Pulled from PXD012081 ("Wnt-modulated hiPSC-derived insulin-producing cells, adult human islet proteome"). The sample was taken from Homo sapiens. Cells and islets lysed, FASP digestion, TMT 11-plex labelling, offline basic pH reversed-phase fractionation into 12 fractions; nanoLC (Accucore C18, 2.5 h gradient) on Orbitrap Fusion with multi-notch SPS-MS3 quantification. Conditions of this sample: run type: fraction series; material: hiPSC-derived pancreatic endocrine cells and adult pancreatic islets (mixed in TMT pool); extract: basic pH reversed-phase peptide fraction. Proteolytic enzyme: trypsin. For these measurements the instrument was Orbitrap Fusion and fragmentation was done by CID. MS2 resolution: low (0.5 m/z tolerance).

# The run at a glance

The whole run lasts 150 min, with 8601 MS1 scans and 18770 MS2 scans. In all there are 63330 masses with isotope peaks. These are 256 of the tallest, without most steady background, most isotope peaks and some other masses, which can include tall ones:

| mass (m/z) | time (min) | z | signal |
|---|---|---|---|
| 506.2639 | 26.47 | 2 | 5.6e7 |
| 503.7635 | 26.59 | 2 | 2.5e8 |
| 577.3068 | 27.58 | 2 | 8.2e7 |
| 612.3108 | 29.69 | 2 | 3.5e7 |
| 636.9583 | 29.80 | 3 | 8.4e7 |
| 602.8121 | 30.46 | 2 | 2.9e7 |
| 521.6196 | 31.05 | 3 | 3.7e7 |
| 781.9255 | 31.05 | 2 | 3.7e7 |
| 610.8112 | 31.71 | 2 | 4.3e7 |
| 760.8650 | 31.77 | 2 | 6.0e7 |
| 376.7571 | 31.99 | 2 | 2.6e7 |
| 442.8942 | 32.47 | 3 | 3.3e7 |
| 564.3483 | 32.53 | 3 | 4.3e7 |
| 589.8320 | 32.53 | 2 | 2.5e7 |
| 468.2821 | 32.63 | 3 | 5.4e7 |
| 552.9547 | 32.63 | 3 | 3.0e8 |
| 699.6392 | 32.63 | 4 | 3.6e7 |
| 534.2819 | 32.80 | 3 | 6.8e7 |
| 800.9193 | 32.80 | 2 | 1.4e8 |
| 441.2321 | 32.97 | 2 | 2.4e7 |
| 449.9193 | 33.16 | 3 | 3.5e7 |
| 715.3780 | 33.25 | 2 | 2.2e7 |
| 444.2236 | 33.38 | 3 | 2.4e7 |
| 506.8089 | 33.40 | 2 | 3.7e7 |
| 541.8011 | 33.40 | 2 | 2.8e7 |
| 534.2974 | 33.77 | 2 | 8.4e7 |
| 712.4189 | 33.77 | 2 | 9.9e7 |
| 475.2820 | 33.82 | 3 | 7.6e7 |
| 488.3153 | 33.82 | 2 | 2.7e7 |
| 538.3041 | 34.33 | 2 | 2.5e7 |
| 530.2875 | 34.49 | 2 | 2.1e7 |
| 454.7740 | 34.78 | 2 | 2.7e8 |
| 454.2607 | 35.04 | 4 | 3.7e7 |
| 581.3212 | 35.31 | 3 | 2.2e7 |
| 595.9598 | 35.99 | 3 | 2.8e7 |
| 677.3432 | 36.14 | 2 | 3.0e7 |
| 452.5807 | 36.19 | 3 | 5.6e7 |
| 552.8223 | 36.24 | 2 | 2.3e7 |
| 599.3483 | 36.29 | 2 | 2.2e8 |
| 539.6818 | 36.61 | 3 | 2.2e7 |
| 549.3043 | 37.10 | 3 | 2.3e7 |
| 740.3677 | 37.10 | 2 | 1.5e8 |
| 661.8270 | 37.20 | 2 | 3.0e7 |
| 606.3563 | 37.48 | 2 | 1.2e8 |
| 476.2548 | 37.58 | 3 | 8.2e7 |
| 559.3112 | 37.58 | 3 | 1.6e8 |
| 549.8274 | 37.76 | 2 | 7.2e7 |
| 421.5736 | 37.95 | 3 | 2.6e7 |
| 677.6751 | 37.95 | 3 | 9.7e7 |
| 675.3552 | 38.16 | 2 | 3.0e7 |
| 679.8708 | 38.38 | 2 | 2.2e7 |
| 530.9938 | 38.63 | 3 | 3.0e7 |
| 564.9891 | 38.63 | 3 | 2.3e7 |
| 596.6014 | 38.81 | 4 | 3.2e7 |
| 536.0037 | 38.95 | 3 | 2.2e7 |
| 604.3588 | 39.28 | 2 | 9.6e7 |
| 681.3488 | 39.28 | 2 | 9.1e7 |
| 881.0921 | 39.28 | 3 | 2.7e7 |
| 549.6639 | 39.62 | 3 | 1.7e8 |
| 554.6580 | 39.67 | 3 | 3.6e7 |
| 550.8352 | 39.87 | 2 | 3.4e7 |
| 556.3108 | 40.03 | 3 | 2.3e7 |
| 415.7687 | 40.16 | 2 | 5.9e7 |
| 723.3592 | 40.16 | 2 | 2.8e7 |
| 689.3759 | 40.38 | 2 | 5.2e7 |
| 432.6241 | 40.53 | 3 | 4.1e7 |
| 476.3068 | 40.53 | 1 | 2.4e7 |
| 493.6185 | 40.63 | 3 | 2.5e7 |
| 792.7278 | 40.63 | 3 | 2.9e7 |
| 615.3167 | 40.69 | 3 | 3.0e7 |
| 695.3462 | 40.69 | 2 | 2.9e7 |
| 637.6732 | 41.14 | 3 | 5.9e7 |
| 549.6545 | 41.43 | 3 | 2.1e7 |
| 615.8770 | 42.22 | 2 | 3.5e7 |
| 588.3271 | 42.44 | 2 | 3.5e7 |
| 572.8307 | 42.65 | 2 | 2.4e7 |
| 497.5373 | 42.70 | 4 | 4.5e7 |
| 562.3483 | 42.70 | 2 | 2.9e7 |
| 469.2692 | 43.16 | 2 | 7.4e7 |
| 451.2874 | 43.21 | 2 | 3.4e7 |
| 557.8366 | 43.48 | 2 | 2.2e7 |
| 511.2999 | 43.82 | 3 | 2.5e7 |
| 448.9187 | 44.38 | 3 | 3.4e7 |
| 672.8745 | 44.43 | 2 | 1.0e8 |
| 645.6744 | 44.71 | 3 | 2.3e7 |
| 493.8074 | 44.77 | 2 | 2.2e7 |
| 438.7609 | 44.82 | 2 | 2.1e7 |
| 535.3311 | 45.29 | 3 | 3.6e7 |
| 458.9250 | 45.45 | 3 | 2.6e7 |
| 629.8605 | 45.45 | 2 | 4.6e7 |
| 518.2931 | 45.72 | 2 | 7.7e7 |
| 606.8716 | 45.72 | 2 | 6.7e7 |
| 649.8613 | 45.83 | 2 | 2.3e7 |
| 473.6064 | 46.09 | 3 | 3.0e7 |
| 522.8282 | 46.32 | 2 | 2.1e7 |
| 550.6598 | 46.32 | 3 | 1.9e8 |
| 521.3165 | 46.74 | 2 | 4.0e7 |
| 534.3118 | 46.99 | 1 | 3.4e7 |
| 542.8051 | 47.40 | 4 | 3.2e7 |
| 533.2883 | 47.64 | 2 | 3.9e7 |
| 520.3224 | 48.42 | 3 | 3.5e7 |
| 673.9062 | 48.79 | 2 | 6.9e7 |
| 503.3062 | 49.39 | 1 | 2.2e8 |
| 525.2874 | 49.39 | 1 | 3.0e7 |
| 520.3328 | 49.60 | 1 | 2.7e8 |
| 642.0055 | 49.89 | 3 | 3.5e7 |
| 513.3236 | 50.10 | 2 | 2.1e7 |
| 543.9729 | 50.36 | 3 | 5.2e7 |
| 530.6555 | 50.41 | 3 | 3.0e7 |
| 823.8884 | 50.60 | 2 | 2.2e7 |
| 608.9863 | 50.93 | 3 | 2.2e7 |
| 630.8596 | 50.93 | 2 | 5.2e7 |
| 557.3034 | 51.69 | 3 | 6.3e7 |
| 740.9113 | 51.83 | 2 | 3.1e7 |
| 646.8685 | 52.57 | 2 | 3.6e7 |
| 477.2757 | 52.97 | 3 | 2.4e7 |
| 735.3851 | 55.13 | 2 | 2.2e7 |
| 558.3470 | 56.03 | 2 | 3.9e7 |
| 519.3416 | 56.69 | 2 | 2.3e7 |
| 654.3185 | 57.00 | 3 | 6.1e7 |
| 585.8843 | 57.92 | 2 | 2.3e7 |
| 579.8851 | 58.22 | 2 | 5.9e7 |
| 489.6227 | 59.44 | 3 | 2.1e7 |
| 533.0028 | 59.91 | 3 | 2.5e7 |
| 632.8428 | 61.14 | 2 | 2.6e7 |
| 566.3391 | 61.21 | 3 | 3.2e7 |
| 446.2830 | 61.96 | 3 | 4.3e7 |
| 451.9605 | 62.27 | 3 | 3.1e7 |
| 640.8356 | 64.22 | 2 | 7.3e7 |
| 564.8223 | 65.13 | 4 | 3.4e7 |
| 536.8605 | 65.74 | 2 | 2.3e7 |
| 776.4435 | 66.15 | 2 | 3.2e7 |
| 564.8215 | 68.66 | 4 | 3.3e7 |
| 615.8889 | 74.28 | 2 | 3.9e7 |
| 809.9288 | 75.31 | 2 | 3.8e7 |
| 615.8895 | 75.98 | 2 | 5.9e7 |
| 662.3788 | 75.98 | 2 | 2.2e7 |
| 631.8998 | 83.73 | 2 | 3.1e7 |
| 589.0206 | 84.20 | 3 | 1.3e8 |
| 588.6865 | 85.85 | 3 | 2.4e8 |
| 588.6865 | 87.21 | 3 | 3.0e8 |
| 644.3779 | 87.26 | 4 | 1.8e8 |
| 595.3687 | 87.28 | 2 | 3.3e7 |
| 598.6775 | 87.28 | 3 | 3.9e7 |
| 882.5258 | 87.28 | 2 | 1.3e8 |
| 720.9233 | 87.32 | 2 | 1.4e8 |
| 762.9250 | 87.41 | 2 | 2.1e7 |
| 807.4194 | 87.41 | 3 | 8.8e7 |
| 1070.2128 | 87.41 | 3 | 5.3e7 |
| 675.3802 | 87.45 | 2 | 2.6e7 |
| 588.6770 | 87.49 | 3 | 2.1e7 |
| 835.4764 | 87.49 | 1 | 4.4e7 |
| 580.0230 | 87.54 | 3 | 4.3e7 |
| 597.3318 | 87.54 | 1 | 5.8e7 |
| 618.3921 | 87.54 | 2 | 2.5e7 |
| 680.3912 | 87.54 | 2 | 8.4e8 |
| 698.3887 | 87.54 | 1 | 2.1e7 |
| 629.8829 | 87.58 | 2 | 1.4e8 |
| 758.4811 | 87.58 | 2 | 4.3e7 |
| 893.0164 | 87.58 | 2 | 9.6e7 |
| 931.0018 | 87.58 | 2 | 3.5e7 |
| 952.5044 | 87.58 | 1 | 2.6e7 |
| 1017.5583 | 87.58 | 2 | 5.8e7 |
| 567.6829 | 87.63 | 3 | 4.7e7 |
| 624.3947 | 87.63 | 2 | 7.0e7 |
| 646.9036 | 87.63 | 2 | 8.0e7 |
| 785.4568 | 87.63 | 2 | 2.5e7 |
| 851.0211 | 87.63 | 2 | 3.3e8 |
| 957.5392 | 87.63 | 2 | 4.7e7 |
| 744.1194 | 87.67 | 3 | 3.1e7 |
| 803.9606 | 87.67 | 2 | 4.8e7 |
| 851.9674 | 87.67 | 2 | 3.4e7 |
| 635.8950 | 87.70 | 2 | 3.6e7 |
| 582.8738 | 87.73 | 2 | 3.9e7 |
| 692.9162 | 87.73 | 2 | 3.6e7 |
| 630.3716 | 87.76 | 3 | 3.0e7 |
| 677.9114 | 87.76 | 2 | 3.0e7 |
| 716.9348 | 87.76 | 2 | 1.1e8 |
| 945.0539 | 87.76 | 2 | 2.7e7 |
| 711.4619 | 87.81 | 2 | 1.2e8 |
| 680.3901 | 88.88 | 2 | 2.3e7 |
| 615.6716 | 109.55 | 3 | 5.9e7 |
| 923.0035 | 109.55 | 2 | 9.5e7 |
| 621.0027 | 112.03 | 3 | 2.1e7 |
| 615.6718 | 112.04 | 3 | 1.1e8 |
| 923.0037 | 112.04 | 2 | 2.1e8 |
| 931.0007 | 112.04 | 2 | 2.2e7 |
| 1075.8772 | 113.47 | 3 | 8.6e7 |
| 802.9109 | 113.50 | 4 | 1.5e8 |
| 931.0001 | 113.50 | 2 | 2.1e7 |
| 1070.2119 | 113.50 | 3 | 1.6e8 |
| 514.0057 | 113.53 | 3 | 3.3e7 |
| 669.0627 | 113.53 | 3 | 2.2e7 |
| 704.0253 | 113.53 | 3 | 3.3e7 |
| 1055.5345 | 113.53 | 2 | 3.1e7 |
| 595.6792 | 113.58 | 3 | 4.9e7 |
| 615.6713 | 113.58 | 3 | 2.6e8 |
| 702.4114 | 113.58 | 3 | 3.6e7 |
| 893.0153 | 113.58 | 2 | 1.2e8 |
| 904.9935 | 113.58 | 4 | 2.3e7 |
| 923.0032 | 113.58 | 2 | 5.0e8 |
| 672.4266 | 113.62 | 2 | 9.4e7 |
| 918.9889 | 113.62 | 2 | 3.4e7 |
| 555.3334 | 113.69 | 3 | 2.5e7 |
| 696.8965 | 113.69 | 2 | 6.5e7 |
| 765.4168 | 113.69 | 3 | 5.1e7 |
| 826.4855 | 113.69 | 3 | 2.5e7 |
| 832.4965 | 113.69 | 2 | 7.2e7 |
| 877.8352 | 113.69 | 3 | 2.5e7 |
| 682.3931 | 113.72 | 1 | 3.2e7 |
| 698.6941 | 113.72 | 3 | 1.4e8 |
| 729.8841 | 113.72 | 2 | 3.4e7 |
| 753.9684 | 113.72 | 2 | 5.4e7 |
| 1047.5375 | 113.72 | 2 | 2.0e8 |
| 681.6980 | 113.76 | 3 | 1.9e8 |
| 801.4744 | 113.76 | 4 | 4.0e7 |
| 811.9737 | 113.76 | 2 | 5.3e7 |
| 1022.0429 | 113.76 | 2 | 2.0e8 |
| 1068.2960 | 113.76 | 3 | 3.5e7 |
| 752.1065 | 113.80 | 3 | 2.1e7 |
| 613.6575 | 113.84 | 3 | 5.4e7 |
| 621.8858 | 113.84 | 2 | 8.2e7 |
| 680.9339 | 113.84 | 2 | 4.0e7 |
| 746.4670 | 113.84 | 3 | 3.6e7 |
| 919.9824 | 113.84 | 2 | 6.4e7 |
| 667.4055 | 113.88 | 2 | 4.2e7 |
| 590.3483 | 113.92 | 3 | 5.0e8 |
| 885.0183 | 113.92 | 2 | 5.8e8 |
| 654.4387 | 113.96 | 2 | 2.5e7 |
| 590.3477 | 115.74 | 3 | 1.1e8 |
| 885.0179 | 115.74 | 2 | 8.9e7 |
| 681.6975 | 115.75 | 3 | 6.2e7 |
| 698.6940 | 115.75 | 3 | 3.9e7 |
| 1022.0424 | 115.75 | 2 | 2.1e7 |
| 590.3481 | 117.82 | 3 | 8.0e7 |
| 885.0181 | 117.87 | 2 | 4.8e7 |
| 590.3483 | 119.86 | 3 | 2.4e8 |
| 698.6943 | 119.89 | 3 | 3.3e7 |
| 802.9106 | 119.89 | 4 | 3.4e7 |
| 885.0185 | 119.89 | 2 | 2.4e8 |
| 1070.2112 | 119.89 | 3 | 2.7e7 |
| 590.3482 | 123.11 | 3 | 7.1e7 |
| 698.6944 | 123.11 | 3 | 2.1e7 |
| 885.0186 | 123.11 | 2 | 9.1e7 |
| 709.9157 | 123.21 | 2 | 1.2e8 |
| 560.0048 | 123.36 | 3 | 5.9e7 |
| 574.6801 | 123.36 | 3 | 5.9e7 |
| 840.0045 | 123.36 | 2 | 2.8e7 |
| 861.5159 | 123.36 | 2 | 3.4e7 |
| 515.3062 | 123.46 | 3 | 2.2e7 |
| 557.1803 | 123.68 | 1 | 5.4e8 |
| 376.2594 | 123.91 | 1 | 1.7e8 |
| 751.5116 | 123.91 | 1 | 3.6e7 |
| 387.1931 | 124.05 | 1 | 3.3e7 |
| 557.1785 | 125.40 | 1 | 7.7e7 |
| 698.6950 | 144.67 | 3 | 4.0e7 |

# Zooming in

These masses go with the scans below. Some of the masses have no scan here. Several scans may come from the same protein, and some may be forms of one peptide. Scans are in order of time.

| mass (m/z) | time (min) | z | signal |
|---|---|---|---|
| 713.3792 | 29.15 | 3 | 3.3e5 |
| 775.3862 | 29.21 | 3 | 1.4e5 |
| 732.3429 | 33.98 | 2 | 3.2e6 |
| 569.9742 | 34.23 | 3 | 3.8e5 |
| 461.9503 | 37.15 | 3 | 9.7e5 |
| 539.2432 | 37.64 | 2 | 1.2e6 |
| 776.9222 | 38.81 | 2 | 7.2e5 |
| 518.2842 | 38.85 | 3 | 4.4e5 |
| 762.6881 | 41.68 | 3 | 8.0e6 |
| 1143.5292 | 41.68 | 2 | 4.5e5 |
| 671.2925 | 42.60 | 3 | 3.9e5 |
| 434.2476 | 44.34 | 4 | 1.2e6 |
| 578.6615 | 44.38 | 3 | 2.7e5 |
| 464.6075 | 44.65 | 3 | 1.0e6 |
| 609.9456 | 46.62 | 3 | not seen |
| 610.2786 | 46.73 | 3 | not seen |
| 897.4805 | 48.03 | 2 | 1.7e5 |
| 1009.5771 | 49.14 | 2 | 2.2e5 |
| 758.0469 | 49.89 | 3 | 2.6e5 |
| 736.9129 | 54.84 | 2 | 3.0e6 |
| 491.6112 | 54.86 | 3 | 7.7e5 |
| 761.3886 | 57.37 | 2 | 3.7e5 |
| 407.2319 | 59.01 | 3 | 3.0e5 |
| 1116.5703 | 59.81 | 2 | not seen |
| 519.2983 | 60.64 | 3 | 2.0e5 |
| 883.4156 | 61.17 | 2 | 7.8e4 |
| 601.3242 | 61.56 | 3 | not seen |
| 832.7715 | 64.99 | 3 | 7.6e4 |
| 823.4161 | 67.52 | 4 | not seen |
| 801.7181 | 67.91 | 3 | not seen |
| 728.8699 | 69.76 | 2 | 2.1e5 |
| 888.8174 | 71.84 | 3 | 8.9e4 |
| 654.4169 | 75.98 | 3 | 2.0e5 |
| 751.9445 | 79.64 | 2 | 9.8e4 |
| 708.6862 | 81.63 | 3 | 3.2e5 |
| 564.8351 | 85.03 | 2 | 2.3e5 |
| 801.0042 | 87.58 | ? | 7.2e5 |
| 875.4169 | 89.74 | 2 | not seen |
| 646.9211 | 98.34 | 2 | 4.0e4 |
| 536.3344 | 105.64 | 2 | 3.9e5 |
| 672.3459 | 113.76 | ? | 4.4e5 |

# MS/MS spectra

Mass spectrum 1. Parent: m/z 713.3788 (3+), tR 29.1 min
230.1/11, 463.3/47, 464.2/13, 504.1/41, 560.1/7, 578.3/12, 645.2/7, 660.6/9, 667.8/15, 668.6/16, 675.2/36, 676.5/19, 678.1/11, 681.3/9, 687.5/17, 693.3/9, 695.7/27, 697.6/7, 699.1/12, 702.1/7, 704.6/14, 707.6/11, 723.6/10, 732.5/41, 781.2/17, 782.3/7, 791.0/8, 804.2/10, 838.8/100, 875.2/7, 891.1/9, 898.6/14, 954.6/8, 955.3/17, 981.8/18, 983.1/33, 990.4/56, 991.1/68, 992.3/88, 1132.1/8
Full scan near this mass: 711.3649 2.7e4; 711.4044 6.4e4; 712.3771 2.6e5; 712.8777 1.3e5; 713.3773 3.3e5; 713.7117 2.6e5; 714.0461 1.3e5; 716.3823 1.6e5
Labelled peaks: y2 463.3 | y3 578.3 | y5++ 504.1 | y8++ 667.8 | y9++ 732.5 | b4 675.2 | b5 804.2 | b6 875.2 | b11++ 838.8 | y9-H2O++ 723.6 | b10++ or y10-H2O++ 781.2 | p-H2O+++ 707.6 | y2 isotope 464.2
Plausible peptides: {"[TMT6plex]-NSEDEAQEAK[TMT6plex]DSK[TMT6plex]": "99%"}

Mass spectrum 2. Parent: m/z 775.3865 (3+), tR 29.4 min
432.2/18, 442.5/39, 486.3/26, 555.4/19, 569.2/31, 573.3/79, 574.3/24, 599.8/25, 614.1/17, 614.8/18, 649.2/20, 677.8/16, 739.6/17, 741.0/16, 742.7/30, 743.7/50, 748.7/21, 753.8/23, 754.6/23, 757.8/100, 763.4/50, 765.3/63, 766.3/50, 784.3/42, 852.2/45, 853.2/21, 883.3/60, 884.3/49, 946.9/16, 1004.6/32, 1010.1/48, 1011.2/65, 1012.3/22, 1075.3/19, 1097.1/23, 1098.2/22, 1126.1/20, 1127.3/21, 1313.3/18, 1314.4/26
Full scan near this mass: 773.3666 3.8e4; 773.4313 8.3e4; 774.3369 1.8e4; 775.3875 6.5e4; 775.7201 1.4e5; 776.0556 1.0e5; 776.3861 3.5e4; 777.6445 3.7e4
Labelled peaks: y4 432.2 | y5 569.2 | y7 765.3 | y8 852.2 | y10 1010.1 | y11 1097.1 | y12++ 599.8 | y13 1313.3 | b3 486.3 | b4 573.3 | b6 784.3 | b7 883.3 | b8 1011.2 | b9 1126.1 | b10++ 614.1 | b11 1314.4 | b17++ 946.9 | b18++ 1004.6 | b20++ 1075.3 | b4 isotope 574.3 | y8 isotope 853.2 | b8 isotope 1012.3
Plausible peptides: {"[TMT6plex]-QGASPNVQDTSGTSPVHDAAR": "99%"}

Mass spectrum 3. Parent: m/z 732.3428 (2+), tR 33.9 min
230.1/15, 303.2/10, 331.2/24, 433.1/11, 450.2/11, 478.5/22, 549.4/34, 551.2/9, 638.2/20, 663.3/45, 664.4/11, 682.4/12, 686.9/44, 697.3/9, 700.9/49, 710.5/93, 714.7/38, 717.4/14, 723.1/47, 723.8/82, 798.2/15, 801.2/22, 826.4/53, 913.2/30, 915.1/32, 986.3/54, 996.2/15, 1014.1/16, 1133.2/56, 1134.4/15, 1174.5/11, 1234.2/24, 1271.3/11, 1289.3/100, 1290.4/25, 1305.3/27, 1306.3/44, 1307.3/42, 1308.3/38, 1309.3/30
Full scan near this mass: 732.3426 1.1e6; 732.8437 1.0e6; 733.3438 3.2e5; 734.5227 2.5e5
Labelled peaks: y4 551.2 | y5 638.2 | y6 801.2 | y7 915.1 | y8 986.3 | y9 1133.2 | b1 331.2 | b2 478.5 | b3 549.4 | b4 663.3 | b5 826.4 | b6 913.2 | b8 1174.5 | b9 1289.3 | y3-NH3 433.1 | a1 303.2 | a2 or y3 450.2 | p-H2O++ 723.1 | b4 isotope 664.4 | b9 isotope 1290.4
Plausible peptides: {"[TMT6plex]-TFANYSTC[Carbamidomethyl]DR": "99%"}

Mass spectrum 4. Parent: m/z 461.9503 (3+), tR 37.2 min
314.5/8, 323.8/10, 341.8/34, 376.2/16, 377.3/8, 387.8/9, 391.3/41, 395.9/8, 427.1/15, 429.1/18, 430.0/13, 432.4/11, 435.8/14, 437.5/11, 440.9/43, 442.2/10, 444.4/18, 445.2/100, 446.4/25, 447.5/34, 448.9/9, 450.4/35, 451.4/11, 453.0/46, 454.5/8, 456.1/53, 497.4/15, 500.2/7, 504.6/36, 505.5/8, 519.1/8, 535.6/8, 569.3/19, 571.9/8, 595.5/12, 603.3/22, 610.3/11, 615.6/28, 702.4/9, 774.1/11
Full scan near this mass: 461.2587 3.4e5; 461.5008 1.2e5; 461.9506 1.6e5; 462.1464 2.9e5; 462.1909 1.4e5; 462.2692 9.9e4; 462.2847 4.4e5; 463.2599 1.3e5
Labelled peaks: y1 376.2 | y3 603.3 | y4 702.4 | b3 569.3 | b4++ 341.8 | b5++ 391.3 | b6++ 440.9 | b7++ or y2 504.6 | p-H2O+++ 456.1
Plausible peptides: {"[TMT6plex]-SDHIVVQK[TMT6plex]": "99%"}

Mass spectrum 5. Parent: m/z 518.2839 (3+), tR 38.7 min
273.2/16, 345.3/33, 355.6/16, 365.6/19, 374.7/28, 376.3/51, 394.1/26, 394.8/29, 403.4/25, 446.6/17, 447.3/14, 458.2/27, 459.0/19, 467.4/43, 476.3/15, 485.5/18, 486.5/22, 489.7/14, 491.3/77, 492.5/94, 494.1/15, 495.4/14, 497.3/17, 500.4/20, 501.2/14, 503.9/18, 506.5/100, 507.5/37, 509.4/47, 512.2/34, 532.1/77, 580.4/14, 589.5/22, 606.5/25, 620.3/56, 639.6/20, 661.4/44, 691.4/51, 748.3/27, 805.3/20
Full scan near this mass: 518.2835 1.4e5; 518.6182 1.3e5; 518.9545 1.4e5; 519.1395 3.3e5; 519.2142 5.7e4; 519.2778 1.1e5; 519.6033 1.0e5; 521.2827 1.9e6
Labelled peaks: y1 376.3 | y2 491.3 | y3 620.3 | y6++ 446.6 | b2 476.3 | b4 661.4 | b7++ 467.4 | b8++ 532.1 | b9++ 589.5 | b5++ or y4++ 374.7 | b6-H2O++ or y5-H2O++ 394.1 | y5++ or b6++ 403.4 | b2-H2O or b7-H2O++ 458.2 | y4 or b5 748.3 | y5 or b6 805.3 | p-H2O+++ 512.2
Plausible peptides: {"[TMT6plex]-FVGQSGQEDK[TMT6plex]": "99%"}

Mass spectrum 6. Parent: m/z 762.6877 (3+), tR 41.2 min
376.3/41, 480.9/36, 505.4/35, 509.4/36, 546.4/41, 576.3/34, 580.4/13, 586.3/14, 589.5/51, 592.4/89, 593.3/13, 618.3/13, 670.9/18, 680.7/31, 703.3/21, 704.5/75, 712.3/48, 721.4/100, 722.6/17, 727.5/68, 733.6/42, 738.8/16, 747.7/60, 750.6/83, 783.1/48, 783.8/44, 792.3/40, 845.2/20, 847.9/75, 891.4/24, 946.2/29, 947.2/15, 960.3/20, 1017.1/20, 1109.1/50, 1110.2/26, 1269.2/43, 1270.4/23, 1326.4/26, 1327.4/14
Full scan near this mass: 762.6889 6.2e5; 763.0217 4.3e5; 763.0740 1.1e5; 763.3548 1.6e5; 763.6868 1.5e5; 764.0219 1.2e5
Labelled peaks: y1 376.3 | y2 505.4 | y3 592.4 | y5 792.3 | y7 960.3 | y8 1017.1 | y8++ 509.4 | y9++ 589.5 | y10++ 670.9 | b5 845.2 | b6 946.2 | b8 1269.2 | b9 1326.4 | b10++ 712.3 | b11++ 747.7 | b12++ 783.1 | b13++ 847.9 | b14++ 891.4 | y9-H2O++ 580.4 | b11-H2O++ 738.8 | y4-H2O or b10-H2O++ 703.3 | y4 or y11++ 721.4 | y3 isotope 593.3 | b6 isotope 947.2 | b9 isotope 1327.4
Plausible peptides: {"[TMT6plex]-NPC[Carbamidomethyl]DETYC[Carbamidomethyl]GPAAESEK[TMT6plex]": "99%"}

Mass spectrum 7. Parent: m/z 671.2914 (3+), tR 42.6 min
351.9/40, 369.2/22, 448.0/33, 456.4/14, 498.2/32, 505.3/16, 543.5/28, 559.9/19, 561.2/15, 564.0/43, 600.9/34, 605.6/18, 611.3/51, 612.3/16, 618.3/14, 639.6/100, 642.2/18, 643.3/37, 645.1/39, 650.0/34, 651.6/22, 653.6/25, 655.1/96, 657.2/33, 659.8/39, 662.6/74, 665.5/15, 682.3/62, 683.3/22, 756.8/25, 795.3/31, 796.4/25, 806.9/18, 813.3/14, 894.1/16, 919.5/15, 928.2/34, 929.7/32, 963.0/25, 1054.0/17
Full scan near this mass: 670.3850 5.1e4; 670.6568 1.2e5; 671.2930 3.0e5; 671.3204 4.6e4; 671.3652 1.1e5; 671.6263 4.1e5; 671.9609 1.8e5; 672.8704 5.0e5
Labelled peaks: y3 369.2 | y4 498.2 | y5 611.3 | y6 682.3 | y7 795.3 | y9++ 559.9 | b2 505.3 | b13++ 919.5 | b11-H2O++ 813.3 | y5 isotope 612.3 | y6 isotope 683.3
Plausible peptides: {"[TMT6plex]-DC[Carbamidomethyl]C[Carbamidomethyl]NDC[Carbamidomethyl]YLALEHGR": "99%"}

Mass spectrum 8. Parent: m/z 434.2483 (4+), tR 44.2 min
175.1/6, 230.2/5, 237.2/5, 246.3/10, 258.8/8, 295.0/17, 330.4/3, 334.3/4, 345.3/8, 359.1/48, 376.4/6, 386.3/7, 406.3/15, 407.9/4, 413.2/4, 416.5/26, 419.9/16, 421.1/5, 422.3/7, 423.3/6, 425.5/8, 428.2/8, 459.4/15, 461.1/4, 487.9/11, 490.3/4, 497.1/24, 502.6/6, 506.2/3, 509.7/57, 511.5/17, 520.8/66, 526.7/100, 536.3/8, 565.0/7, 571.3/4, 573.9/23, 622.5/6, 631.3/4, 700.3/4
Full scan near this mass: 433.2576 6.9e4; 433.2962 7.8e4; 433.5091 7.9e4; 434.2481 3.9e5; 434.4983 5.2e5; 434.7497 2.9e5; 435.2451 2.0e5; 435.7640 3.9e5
Labelled peaks: y1 175.1 | y2 246.3 | y5++ 416.5 | y7++ 573.9 | y8++ 631.3 | b3++ 295.0 | b7+++ 459.4 | b8+++ 497.1 | b9+++ 520.8 | b3-NH3 571.3 | y6++ or b6++ 509.7
Plausible peptides: {"[TMT6plex]-SRDEWDK[TMT6plex]LAR": "95%"}

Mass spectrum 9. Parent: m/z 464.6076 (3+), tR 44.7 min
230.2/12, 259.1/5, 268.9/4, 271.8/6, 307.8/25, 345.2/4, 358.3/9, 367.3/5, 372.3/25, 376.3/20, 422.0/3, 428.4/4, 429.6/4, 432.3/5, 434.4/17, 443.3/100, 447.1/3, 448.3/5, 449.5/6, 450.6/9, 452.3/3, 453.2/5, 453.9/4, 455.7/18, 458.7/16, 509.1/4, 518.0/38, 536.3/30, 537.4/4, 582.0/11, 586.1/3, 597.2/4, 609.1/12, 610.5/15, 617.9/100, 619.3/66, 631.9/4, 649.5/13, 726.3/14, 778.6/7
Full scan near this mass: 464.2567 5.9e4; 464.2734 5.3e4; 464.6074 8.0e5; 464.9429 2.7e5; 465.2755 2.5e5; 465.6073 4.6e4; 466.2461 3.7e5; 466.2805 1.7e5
Labelled peaks: y1 376.3 | y2 536.3 | y2++ 268.9 | y3 649.5 | y4 778.6 | b3++ 307.8 | b4++ 372.3 | b6++ 509.1 | y1-H2O 358.3 | p-H2O+++ 458.7 | y2 isotope 537.4
Plausible peptides: {"[TMT6plex]-IRDELC[Carbamidomethyl]K[TMT6plex]": "99%"}

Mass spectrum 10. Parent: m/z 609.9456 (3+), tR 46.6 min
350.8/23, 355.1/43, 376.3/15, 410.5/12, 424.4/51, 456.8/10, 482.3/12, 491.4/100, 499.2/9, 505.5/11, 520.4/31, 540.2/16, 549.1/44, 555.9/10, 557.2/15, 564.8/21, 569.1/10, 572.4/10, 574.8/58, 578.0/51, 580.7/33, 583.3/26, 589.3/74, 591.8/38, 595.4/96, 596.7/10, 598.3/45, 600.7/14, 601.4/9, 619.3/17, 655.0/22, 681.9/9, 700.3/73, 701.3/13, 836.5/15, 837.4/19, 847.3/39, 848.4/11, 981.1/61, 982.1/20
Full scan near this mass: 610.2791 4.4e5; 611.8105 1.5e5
Labelled peaks: y4 595.4 | y8 981.1 | y8++ 491.4 | b3 572.4 | b4 700.3 | b5 847.3 | y8-H2O++ 482.3 | y9++ or b8-H2O++ 564.8 | b10++ or y5 681.9 | b4 isotope 701.3 | b5 isotope 848.4 | y8 isotope 982.1
Plausible peptides: {"[TMT6plex]-EVNQFPSDSEC[Carbamidomethyl]MR": "90%"}

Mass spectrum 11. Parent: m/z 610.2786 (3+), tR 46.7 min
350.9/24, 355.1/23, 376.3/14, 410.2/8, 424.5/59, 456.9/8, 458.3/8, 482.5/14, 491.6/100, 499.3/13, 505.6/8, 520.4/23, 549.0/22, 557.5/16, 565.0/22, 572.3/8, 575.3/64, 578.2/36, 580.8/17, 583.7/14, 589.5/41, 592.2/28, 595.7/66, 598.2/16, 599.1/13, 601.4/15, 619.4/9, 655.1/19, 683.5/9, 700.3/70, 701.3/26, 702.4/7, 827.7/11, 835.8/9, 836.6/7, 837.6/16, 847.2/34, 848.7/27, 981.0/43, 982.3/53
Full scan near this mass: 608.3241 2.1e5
Labelled peaks: y8 981.0 | y8++ 491.6 | b3 572.3 | b4 700.3 | b5 847.2 | y9++ or b8-H2O++ 565.0 | b4 isotope 701.3
Plausible peptides: {"[TMT6plex]-EVNQFPSDSEC[Carbamidomethyl]MR via the M+1 peak": "30%"}

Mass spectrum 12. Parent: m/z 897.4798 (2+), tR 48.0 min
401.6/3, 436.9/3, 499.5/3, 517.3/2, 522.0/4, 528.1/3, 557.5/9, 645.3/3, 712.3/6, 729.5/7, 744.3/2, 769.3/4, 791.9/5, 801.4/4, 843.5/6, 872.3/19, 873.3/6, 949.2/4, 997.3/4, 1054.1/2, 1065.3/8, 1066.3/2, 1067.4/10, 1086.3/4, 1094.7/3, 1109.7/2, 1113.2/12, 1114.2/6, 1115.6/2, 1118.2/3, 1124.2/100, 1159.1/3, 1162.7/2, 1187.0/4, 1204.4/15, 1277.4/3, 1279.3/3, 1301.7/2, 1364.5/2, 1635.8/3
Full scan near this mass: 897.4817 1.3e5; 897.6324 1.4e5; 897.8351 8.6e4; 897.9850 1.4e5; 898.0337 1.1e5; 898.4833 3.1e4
Labelled peaks: y9 1065.3 | y11 1277.4 | b3 517.3 | b5 729.5 | b5-NH3 712.3 | b6-NH3 769.3 | y9 isotope 1066.3
Plausible peptides: {"[TMT6plex]-TVSPDGSLC[Carbamidomethyl]ASGGK[TMT6plex]": "50%"}

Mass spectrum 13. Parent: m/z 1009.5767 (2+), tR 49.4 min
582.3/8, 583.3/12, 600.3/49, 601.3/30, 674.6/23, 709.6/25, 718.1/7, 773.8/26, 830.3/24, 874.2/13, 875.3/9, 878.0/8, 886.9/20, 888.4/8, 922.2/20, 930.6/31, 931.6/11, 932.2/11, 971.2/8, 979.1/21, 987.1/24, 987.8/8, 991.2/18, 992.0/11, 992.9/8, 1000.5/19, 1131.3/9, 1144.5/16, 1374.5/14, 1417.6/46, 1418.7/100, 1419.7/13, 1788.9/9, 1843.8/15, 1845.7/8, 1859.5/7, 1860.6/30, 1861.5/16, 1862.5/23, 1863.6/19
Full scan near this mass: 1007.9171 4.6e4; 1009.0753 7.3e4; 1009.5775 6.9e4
Labelled peaks: y5 600.3 | b4 874.2 | b9 1417.6 | b13++ 922.2 | y5-H2O 582.3 | y5-NH3 583.3 | b4 isotope 875.3
Plausible peptides: {"[TMT6plex]-GK[TMT6plex]TEQQTADQLLAR via the M+1 peak": "25%", "[TMT6plex]-GK[TMT6plex]TEQQ[Deamidated]TADQLLAR": "20%", "[TMT6plex]-GK[TMT6plex]TEQ[Deamidated]QTADQLLAR": "10%"}

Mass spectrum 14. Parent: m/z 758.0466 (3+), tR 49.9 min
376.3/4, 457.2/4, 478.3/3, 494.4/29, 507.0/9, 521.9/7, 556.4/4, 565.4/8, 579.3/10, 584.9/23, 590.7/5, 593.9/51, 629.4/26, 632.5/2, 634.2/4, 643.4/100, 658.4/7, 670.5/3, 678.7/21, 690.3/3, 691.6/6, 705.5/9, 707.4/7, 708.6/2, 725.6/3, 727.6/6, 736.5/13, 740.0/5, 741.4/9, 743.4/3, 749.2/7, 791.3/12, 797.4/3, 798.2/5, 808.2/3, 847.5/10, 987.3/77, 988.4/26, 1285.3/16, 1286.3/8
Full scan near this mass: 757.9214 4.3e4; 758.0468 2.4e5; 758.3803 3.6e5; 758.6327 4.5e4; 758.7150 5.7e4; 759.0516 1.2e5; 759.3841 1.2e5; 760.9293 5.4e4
Labelled peaks: y4 478.3 | y5 579.3 | y7 791.3 | y9 987.3 | y9++ 494.4 | b6 798.2 | b7++ 457.2 | b8++ 521.9 | b9++ 565.4 | b10++ 593.9 | b11 1285.3 | b11++ 643.4 | b12++ 691.6 | b13++ 741.4 | b15++ 847.5 | b3-H2O 507.0 | b10-H2O++ 584.9 | b11-H2O++ 634.2 | y9 isotope 988.4 | b11 isotope 1286.3
Plausible peptides: {"[TMT6plex]-HTGSGEDESGVPVLVTSESR": "99%"}

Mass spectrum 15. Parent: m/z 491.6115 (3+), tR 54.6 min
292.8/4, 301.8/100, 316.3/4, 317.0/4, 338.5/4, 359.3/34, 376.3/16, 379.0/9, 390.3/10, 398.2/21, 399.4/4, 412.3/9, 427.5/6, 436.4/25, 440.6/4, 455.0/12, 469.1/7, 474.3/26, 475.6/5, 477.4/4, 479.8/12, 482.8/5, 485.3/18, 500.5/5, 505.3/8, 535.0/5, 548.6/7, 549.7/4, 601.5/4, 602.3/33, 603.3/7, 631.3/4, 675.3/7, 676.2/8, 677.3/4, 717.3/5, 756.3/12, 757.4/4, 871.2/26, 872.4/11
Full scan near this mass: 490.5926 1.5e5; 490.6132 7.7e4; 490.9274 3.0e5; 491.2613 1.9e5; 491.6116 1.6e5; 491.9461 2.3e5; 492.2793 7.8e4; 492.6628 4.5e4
Labelled peaks: y1 376.3 | y2 505.3 | y3 602.3 | y3++ 301.8 | y4 717.3 | y4++ 359.3 | y7++ 500.5 | b2 474.3 | b5 756.3 | b5++ 379.0 | b6 871.2 | b6++ 436.4 | y3 isotope 603.3 | b5 isotope 757.4 | b6 isotope 872.4
Plausible peptides: {"[TMT6plex]-LMPGQDPEK[TMT6plex]": "99%"}

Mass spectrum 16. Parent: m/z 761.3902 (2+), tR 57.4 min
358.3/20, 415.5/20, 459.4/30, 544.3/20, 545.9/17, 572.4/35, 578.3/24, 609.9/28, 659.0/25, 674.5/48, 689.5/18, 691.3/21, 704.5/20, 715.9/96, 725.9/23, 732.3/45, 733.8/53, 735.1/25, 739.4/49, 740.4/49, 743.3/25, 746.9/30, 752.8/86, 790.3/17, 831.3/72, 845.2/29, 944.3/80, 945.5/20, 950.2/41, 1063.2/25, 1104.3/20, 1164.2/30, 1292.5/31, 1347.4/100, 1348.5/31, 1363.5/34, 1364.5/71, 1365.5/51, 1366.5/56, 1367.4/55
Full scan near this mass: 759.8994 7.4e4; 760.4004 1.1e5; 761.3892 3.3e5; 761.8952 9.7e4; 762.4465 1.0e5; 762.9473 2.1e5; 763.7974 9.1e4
Labelled peaks: y4 578.3 | y5 691.3 | y6 790.3 | y7 950.2 | y8 1063.2 | y9 1164.2 | b2 358.3 | b4 572.4 | b5 732.3 | b6 831.3 | b7 944.3 | b8 1104.3 | b10 1347.4 | a4 544.3 | b7 isotope 945.5 | b10 isotope 1348.5
Plausible peptides: {"[TMT6plex]-GATLC[Carbamidomethyl]VIC[Carbamidomethyl]QDR": "99%"}

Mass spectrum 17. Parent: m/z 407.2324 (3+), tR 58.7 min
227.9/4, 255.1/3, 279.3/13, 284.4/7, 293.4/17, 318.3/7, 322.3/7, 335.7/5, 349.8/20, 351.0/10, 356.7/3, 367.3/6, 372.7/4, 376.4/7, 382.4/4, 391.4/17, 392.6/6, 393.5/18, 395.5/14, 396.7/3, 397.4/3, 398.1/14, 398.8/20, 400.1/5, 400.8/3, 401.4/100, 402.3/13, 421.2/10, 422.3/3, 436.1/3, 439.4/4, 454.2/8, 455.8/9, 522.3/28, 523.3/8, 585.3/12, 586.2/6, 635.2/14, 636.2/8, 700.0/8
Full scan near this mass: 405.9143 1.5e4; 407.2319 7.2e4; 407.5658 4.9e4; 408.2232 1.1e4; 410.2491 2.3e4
Labelled peaks: y3 421.2 | y4 522.3 | y5 635.2 | y5++ 318.3 | b1 367.3 | b2 454.2 | b3 585.3 | b3++ 293.4 | b4++ 349.8 | b5++ 400.1 | b5-H2O++ 391.4 | p-H2O+++ 401.4 | y3 isotope 422.3 | b3 isotope 586.2
Plausible peptides: {"[TMT6plex]-HSMLTVFR": "99%"}

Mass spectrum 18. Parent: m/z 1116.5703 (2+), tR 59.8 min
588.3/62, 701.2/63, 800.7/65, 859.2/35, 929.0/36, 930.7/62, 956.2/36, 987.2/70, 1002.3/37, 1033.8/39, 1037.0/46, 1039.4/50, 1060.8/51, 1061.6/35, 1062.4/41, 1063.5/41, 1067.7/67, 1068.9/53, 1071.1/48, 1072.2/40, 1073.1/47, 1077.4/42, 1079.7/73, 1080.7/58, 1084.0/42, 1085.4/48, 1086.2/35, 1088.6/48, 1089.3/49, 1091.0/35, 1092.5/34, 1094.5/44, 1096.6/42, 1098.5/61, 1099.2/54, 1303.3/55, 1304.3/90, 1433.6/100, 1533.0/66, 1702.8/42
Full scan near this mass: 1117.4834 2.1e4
Labelled peaks: y15 1303.3 | b4 588.3 | b5 701.2
Plausible peptides: {"[TMT6plex]-ETAGLVEGEPTGAGGGSLSASR": "60%"}

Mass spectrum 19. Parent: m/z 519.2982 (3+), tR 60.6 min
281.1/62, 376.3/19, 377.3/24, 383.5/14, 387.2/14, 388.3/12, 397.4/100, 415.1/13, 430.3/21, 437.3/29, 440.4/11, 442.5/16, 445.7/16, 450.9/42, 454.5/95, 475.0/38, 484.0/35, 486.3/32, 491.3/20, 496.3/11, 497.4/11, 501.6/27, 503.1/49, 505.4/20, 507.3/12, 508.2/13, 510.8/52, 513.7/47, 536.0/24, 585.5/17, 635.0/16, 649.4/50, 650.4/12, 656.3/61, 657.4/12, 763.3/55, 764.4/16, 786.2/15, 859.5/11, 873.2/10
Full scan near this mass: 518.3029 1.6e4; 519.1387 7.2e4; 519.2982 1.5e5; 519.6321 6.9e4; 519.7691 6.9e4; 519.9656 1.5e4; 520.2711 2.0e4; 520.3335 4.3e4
Labelled peaks: y3 387.2 | y4 486.3 | y5 649.4 | y6 763.3 | y7++ 450.9 | b2 430.3 | b4 656.3 | b5++ 397.4 | b6++ 454.5 | b7++ 536.0 | b8++ 585.5 | b9++ 635.0 | p-H2O+++ 513.7 | y5 isotope 650.4 | b4 isotope 657.4 | y6 isotope 764.4
Plausible peptides: {"[TMT6plex]-SLPEHNYVVLR": "99%"}

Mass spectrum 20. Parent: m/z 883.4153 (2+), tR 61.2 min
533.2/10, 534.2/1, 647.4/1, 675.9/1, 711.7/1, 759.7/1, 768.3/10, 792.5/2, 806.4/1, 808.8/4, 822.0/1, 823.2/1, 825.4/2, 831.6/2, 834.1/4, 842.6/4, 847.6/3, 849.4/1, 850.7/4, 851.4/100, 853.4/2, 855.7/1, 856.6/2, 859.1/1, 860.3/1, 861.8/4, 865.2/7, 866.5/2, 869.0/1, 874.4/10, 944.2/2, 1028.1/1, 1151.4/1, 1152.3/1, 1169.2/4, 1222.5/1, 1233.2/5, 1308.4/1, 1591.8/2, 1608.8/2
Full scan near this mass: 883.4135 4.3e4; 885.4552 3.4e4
Labelled peaks: b3 533.2 | b13 1591.8 | p-H2O++ 874.4 | b3 isotope 534.2
Plausible peptides: {"[TMT6plex]-GMDQGLLGM[Oxidation]C[Carbamidomethyl]PGER": "90%"}

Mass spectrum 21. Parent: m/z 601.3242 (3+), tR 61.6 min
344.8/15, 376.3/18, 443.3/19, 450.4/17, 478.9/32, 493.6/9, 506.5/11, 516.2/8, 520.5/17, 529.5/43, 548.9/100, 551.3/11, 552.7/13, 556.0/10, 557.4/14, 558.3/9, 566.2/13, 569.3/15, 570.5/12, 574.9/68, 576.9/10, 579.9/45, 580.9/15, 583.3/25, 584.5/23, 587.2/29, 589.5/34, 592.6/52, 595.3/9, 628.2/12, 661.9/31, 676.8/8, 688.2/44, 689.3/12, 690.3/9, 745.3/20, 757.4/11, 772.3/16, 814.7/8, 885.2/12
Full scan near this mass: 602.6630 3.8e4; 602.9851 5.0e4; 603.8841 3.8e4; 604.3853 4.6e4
Labelled peaks: y6 688.2 | y6++ 344.8 | y7 745.3 | y10++ 516.2 | b5 772.3 | b7++ 478.9 | b8++ 529.5 | b13++ 757.4 | b14++ 814.7 | b9-H2O++ 548.9 | a2 or b6++ 443.3 | p-H2O+++ 595.3 | y6 isotope 689.3
Plausible peptides: {"[TMT6plex]-LQSDVLATGPTSNNR": "90%"}

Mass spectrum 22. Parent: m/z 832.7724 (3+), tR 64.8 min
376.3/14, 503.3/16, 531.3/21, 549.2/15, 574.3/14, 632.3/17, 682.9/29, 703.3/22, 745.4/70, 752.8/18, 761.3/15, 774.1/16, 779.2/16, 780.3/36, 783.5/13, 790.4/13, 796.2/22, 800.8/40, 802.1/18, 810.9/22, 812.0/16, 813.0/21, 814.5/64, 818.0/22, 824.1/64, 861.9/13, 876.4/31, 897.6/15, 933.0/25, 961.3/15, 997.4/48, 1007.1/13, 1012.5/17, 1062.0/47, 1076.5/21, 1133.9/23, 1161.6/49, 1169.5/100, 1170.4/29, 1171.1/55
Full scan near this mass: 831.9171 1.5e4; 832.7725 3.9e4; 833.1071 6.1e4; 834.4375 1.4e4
Labelled peaks: y4 503.3 | y5 632.3 | y6 745.4 | y9++ 682.9 | y12++ 861.9 | y13++ 897.6 | y15++ 1012.5 | y16++ 1076.5 | b3 574.3 | b4 703.3 | b11++ 876.4 | b12++ 933.0 | b13++ 997.4 | b14++ 1062.0 | b16++ 1161.6 | b10-H2O++ 818.0
Plausible peptides: {"[TMT6plex]-DQTEATQEK[TMT6plex]YVLEEAQR": "99%"}

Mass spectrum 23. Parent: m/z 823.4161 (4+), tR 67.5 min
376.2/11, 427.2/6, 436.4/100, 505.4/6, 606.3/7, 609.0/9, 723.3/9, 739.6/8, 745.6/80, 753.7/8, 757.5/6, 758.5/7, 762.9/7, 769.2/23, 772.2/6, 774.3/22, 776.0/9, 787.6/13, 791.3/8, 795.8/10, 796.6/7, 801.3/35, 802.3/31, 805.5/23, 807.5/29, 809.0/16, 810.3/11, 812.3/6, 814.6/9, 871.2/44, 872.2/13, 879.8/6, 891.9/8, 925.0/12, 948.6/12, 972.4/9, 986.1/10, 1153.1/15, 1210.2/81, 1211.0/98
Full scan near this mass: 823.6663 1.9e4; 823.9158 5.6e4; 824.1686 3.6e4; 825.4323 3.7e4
Labelled peaks: y1 376.2 | y2 505.4 | y3 606.3 | y5 774.3 | y6 871.2 | y6++ 436.4 | y10++ 772.2 | y12++ 879.8 | b13++ 810.3 | b17++ 1153.1 | b18++ 1211.0 | b13-H2O++ 801.3 | b7 or y14++ 972.4 | y6 isotope 872.2
Plausible peptides: {"[TMT6plex]-NSGQNLEEDMGQSEQK[TMT6plex]ADPPATEK[TMT6plex]": "90%"}

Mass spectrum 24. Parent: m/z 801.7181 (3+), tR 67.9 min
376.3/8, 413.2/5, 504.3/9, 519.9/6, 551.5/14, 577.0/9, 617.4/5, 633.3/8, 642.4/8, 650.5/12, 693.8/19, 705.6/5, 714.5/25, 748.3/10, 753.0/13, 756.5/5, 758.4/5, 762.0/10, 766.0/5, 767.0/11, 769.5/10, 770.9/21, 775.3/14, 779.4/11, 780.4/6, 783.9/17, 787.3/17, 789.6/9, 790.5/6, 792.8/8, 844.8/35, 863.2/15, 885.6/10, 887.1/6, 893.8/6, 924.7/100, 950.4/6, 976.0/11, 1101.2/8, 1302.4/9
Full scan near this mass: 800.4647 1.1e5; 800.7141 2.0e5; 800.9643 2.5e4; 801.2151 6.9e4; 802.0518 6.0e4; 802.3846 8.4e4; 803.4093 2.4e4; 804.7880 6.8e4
Labelled peaks: y5 633.3 | y6 748.3 | y13++ 769.5 | b4 642.4 | b5 779.4 | b8++ 519.9 | b9++ 577.0 | b10++ 650.5 | b11++ 714.5 | b12++ 770.9 | y10-H2O++ 617.4 | b12-H2O++ 762.0 | b5 isotope 780.4
Plausible peptides: {"[TMT6plex]-ANNLHSGDNFQLN[Deamidated]DSEIER": "95%"}

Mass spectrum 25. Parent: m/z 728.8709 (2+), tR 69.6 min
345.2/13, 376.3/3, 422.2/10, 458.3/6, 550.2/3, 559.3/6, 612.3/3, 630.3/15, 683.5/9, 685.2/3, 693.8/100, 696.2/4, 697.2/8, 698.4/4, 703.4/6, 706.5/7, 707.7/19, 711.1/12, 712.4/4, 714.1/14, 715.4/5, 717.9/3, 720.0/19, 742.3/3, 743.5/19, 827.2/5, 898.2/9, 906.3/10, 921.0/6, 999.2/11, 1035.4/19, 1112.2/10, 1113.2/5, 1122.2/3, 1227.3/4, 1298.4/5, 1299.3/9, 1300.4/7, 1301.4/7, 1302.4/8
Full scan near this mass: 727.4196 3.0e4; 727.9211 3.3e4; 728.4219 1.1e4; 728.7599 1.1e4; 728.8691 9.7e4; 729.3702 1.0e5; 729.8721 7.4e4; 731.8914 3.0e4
Labelled peaks: y3 422.2 | y5 714.1 | y6 827.2 | y7 898.2 | y8 999.2 | y9 1112.2 | b1 345.2 | b2 458.3 | b3 559.3 | b4 630.3 | b5 743.5 | b6 906.3 | b7 1035.4 | y5-H2O 696.2 | y5-NH3 697.2 | b4-H2O 612.3 | a5 715.4 | p-H2O++ 720.0 | y9 isotope 1113.2
Plausible peptides: {"[TMT6plex]-DLTAIYESC[Carbamidomethyl]R": "99%"}

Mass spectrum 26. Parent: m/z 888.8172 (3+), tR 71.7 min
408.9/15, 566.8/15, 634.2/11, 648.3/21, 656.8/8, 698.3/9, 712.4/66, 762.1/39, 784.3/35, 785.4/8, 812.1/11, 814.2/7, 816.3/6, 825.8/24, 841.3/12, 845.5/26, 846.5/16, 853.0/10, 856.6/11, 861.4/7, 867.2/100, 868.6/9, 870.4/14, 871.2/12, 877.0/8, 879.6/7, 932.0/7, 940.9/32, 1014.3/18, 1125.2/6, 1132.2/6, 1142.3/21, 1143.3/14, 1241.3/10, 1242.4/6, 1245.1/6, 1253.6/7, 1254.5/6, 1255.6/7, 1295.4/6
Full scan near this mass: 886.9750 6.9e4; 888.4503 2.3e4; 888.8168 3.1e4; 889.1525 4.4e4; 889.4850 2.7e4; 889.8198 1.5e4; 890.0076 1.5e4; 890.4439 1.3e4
Labelled peaks: y7 784.3 | y9 1014.3 | y10 1142.3 | y11 1241.3 | b3 816.3 | b3++ 408.9 | b7 1132.2 | b7++ 566.8 | b8 1295.4 | b8++ 648.3 | b9++ 712.4 | b10++ 762.1 | b11++ 825.8 | b13++ 940.9 | y8-H2O 867.2 | y15++ or a4 845.5 | y7 isotope 785.4 | y10 isotope 1143.3 | y11 isotope 1242.4
Plausible peptides: {"[TMT6plex]-NK[TMT6plex]DGTSAYQVQETPVSQVVR": "90%"}

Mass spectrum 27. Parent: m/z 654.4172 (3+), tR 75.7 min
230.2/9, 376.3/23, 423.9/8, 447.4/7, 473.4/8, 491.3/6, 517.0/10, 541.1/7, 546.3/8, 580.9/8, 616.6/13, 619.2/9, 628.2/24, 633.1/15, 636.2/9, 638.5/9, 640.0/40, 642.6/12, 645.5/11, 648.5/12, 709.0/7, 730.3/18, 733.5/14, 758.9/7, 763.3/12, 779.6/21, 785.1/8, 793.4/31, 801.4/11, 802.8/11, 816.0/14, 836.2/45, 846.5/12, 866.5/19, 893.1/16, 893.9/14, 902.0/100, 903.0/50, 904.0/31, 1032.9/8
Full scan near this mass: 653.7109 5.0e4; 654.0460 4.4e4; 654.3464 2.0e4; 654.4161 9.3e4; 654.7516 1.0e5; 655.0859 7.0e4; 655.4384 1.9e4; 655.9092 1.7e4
Labelled peaks: y1 376.3 | y2 733.5 | y3 846.5 | y3++ 423.9 | y4++ 473.4 | y5++ 517.0 | y6++ 580.9 | y7++ 616.6 | y10++ 758.9 | y11++ 816.0 | b3 546.3 | b5 730.3 | b6 801.4 | b11++ 793.4 | p-H2O+++ 648.5
Plausible peptides: {"[TMT6plex]-TNTLAAQSVIK[TMT6plex]K[TMT6plex]": "99%"}

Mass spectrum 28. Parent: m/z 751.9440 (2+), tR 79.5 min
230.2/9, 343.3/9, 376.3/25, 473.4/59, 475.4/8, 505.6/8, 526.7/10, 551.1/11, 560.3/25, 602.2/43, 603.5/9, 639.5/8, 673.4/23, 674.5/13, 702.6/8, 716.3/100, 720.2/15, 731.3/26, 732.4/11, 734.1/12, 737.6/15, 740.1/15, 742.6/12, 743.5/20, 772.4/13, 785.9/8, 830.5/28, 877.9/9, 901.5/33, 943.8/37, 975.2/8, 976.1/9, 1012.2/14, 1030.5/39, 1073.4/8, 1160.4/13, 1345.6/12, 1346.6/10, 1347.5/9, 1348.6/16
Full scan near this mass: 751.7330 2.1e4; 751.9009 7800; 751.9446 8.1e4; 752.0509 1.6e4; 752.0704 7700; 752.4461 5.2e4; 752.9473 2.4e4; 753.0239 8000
Labelled peaks: y1 376.3 | y2 473.4 | y3 560.3 | y4 673.4 | y5 772.4 | y6 901.5 | y8 1073.4 | y9 1160.4 | b1 343.3 | b4 602.2 | b5 731.3 | b6 830.5 | b7 943.8 | b8 1030.5 | y4 isotope 674.5 | b5 isotope 732.4
Plausible peptides: {"[TMT6plex]-LSGDEVLSPK[TMT6plex]": "99%"}

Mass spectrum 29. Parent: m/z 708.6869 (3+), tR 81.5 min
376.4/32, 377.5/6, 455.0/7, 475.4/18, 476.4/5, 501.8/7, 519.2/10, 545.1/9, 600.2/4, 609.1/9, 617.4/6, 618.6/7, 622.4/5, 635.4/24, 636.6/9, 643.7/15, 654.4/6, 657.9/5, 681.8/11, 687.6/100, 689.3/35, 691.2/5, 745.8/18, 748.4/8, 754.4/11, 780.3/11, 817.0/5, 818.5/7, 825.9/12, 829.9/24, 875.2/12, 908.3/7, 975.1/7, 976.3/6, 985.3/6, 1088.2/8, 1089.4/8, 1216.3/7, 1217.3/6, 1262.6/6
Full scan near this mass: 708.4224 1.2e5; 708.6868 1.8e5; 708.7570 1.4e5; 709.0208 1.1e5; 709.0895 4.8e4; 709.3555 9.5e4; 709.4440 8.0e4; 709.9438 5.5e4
Labelled peaks: y1 376.4 | y2 475.4 | y3 635.4 | y4 748.4 | y5 908.3 | y6++ 519.2 | b8++ 545.1 | b9++ 609.1 | b10++ 689.3 | b11++ 745.8 | y3-H2O 617.4 | b13++ or y13-NH3++ 875.2 | y1 isotope 377.5 | y2 isotope 476.4
Plausible peptides: {"[TMT6plex]-EAEEDGDLQC[Carbamidomethyl]LC[Carbamidomethyl]VK[TMT6plex]": "99%"}

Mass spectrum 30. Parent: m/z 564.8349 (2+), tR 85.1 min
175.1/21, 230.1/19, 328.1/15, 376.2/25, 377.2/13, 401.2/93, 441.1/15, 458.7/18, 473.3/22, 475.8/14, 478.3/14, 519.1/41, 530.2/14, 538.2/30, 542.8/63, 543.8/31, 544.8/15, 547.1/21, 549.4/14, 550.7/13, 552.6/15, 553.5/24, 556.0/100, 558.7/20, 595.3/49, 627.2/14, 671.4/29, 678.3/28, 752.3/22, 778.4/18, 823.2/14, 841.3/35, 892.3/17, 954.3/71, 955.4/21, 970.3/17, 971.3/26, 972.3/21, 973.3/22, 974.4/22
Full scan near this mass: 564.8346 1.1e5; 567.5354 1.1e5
Labelled peaks: y1 175.1 | y6 752.3 | b4 678.3 | b5 841.3 | a3 549.4 | p-H2O++ 556.0
Plausible peptides: {"[TMT6plex]-FTVTYLR": "98%"}

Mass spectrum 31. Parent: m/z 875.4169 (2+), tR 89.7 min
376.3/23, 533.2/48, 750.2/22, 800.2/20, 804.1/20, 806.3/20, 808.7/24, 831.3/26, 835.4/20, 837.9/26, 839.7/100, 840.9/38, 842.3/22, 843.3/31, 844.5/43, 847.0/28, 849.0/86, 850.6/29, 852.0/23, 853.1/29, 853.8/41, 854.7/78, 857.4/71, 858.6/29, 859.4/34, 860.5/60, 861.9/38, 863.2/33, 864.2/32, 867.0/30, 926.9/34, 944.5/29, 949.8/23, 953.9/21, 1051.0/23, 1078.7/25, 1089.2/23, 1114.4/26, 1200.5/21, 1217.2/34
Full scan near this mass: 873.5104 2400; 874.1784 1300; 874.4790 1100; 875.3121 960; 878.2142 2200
Labelled peaks: y7 806.3 | y11 1217.2 | b3 533.2 | b6 831.3 | b7 944.5 | y11-NH3 1200.5 | b9-H2O 1114.4
Plausible peptides: {"[TMT6plex]-GMDQGLLGMC[Carbamidomethyl]PGER": "90%"}

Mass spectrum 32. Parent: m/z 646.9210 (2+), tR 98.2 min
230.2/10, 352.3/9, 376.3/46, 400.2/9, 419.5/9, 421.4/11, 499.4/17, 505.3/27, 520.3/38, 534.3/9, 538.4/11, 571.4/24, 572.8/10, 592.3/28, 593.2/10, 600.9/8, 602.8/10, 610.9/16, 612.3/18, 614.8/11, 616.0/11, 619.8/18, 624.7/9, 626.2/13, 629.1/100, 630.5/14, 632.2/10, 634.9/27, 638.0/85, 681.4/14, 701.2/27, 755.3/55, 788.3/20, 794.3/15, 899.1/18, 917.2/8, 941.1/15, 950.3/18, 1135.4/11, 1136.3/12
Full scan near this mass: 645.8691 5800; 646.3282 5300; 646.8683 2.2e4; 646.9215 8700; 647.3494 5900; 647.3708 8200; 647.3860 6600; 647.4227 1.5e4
Labelled peaks: y1 376.3 | y3 534.3 | y4 681.4 | y5 794.3 | y7 950.3 | b2 400.2 | b3 499.4 | b4 612.3 | b7 917.2 | p-H2O++ 638.0
Plausible peptides: {"[TMT6plex]-IGVLFASK[TMT6plex]": "99%"}

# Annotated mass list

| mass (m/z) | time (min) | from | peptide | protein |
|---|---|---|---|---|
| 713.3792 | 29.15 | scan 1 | [TMT6plex]-NSEDEAQEAK[TMT6plex]DSK[TMT6plex] | NBAS |
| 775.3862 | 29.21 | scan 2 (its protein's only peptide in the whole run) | [TMT6plex]-QGASPNVQDTSGTSPVHDAAR | CDKN2D (rests on one peptide) |
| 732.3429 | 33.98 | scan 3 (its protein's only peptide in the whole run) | [TMT6plex]-TFANYSTC[Carbamidomethyl]DR | SARM1 (rests on one peptide) |
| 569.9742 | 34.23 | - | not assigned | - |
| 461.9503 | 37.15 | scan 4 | [TMT6plex]-SDHIVVQK[TMT6plex] | AP3B2 |
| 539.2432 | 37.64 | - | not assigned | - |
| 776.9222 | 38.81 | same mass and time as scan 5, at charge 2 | [TMT6plex]-FVGQSGQEDK[TMT6plex] | DDX54 |
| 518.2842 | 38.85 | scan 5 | [TMT6plex]-FVGQSGQEDK[TMT6plex] | DDX54 |
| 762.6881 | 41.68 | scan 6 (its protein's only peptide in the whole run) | [TMT6plex]-NPC[Carbamidomethyl]DETYC[Carbamidomethyl]GPAAESEK[TMT6plex] | CPB1 (rests on one peptide) |
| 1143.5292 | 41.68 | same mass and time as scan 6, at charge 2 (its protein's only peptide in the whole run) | [TMT6plex]-NPC[Carbamidomethyl]DETYC[Carbamidomethyl]GPAAESEK[TMT6plex] | CPB1 (rests on one peptide) |
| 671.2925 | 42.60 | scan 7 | [TMT6plex]-DC[Carbamidomethyl]C[Carbamidomethyl]NDC[Carbamidomethyl]YLALEHGR | MED13 |
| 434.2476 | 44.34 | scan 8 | [TMT6plex]-SRDEWDK[TMT6plex]LAR | AMPD2 |
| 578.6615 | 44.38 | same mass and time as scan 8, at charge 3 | [TMT6plex]-SRDEWDK[TMT6plex]LAR | AMPD2 |
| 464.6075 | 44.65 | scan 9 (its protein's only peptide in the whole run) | [TMT6plex]-IRDELC[Carbamidomethyl]K[TMT6plex] | PBRM1 (rests on one peptide) |
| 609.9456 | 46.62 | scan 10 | [TMT6plex]-EVNQFPSDSEC[Carbamidomethyl]MR | ANKRD17 |
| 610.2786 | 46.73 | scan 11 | [TMT6plex]-EVNQFPSDSEC[Carbamidomethyl]MR via the M+1 peak (only a guess) | ANKRD17, if the peptide is right |
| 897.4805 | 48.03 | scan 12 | [TMT6plex]-TVSPDGSLC[Carbamidomethyl]ASGGK[TMT6plex] (only a guess) | RACK1, if the peptide is right |
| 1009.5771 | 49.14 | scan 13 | [TMT6plex]-GK[TMT6plex]TEQQTADQLLAR via the M+1 peak (only a guess) | LAMC1, if the peptide is right |
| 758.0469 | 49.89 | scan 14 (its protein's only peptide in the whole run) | [TMT6plex]-HTGSGEDESGVPVLVTSESR | ANK2 (rests on one peptide) |
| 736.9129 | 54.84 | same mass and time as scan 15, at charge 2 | [TMT6plex]-LMPGQDPEK[TMT6plex] | FKBP10 |
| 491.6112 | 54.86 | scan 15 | [TMT6plex]-LMPGQDPEK[TMT6plex] | FKBP10 |
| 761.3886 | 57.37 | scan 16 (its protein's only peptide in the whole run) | [TMT6plex]-GATLC[Carbamidomethyl]VIC[Carbamidomethyl]QDR | GREB1 (or a close relative) (rests on one peptide) |
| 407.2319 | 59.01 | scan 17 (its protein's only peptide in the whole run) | [TMT6plex]-HSMLTVFR | AGPAT1 (rests on one peptide) |
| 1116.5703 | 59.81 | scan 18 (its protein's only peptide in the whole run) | [TMT6plex]-ETAGLVEGEPTGAGGGSLSASR (uncertain) | GIPC2, if the peptide is right (rests on one peptide) |
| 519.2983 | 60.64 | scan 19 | [TMT6plex]-SLPEHNYVVLR | ARHGAP8 |
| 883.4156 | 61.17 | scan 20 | [TMT6plex]-GMDQGLLGM[Oxidation]C[Carbamidomethyl]PGER | FKBP10 |
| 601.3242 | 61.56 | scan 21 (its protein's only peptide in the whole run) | [TMT6plex]-LQSDVLATGPTSNNR | DENND5B (rests on one peptide) |
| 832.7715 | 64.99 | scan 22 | [TMT6plex]-DQTEATQEK[TMT6plex]YVLEEAQR | OSBPL8 |
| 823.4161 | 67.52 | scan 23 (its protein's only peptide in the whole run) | [TMT6plex]-NSGQNLEEDMGQSEQK[TMT6plex]ADPPATEK[TMT6plex] | GRPEL1 (rests on one peptide) |
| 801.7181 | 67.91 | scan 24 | [TMT6plex]-ANNLHSGDNFQLN[Deamidated]DSEIER | OSBPL8 |
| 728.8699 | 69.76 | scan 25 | [TMT6plex]-DLTAIYESC[Carbamidomethyl]R | MED13 |
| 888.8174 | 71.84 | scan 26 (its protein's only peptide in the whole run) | [TMT6plex]-NK[TMT6plex]DGTSAYQVQETPVSQVVR | N4BP2 (rests on one peptide) |
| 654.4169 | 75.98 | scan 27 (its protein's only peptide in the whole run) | [TMT6plex]-TNTLAAQSVIK[TMT6plex]K[TMT6plex] | USE1 (rests on one peptide) |
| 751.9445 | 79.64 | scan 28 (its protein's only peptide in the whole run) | [TMT6plex]-LSGDEVLSPK[TMT6plex] | MYT1 (rests on one peptide) |
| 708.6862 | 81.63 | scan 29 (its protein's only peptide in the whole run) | [TMT6plex]-EAEEDGDLQC[Carbamidomethyl]LC[Carbamidomethyl]VK[TMT6plex] | PF4V1 (or a close relative) (rests on one peptide) |
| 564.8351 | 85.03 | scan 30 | [TMT6plex]-FTVTYLR | ARHGAP8 |
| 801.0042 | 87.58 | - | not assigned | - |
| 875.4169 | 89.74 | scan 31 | [TMT6plex]-GMDQGLLGMC[Carbamidomethyl]PGER | FKBP10 |
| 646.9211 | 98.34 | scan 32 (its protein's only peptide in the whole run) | [TMT6plex]-IGVLFASK[TMT6plex] | SLC18A3 (rests on one peptide) |
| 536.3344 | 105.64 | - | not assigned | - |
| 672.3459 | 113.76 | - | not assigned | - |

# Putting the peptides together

- Scans 7 and 25: 2 peptides of Mediator of RNA polymerase II transcription subunit 13 (MED13, Q9UHV7). These scans cover residues 1227-1240 and 1391-1400 of its 2174 residues.
- Scans 15, 20 and 31: 2 peptides of Peptidyl-prolyl cis-trans isomerase FKBP10 (FKBP10, Q96AY3). These scans cover residues 213-226 and 537-545 of its 582 residues.
- Scans 19 and 30: 2 peptides of Rho GTPase-activating protein 8 (ARHGAP8, P85298). These scans cover residues 246-252 and 340-350 of its 464 residues.
- Scans 22 and 24: 2 peptides of Oxysterol-binding protein-related protein 8 (OSBPL8, Q9BZF1). These scans cover residues 300-318 and 698-714 of its 889 residues.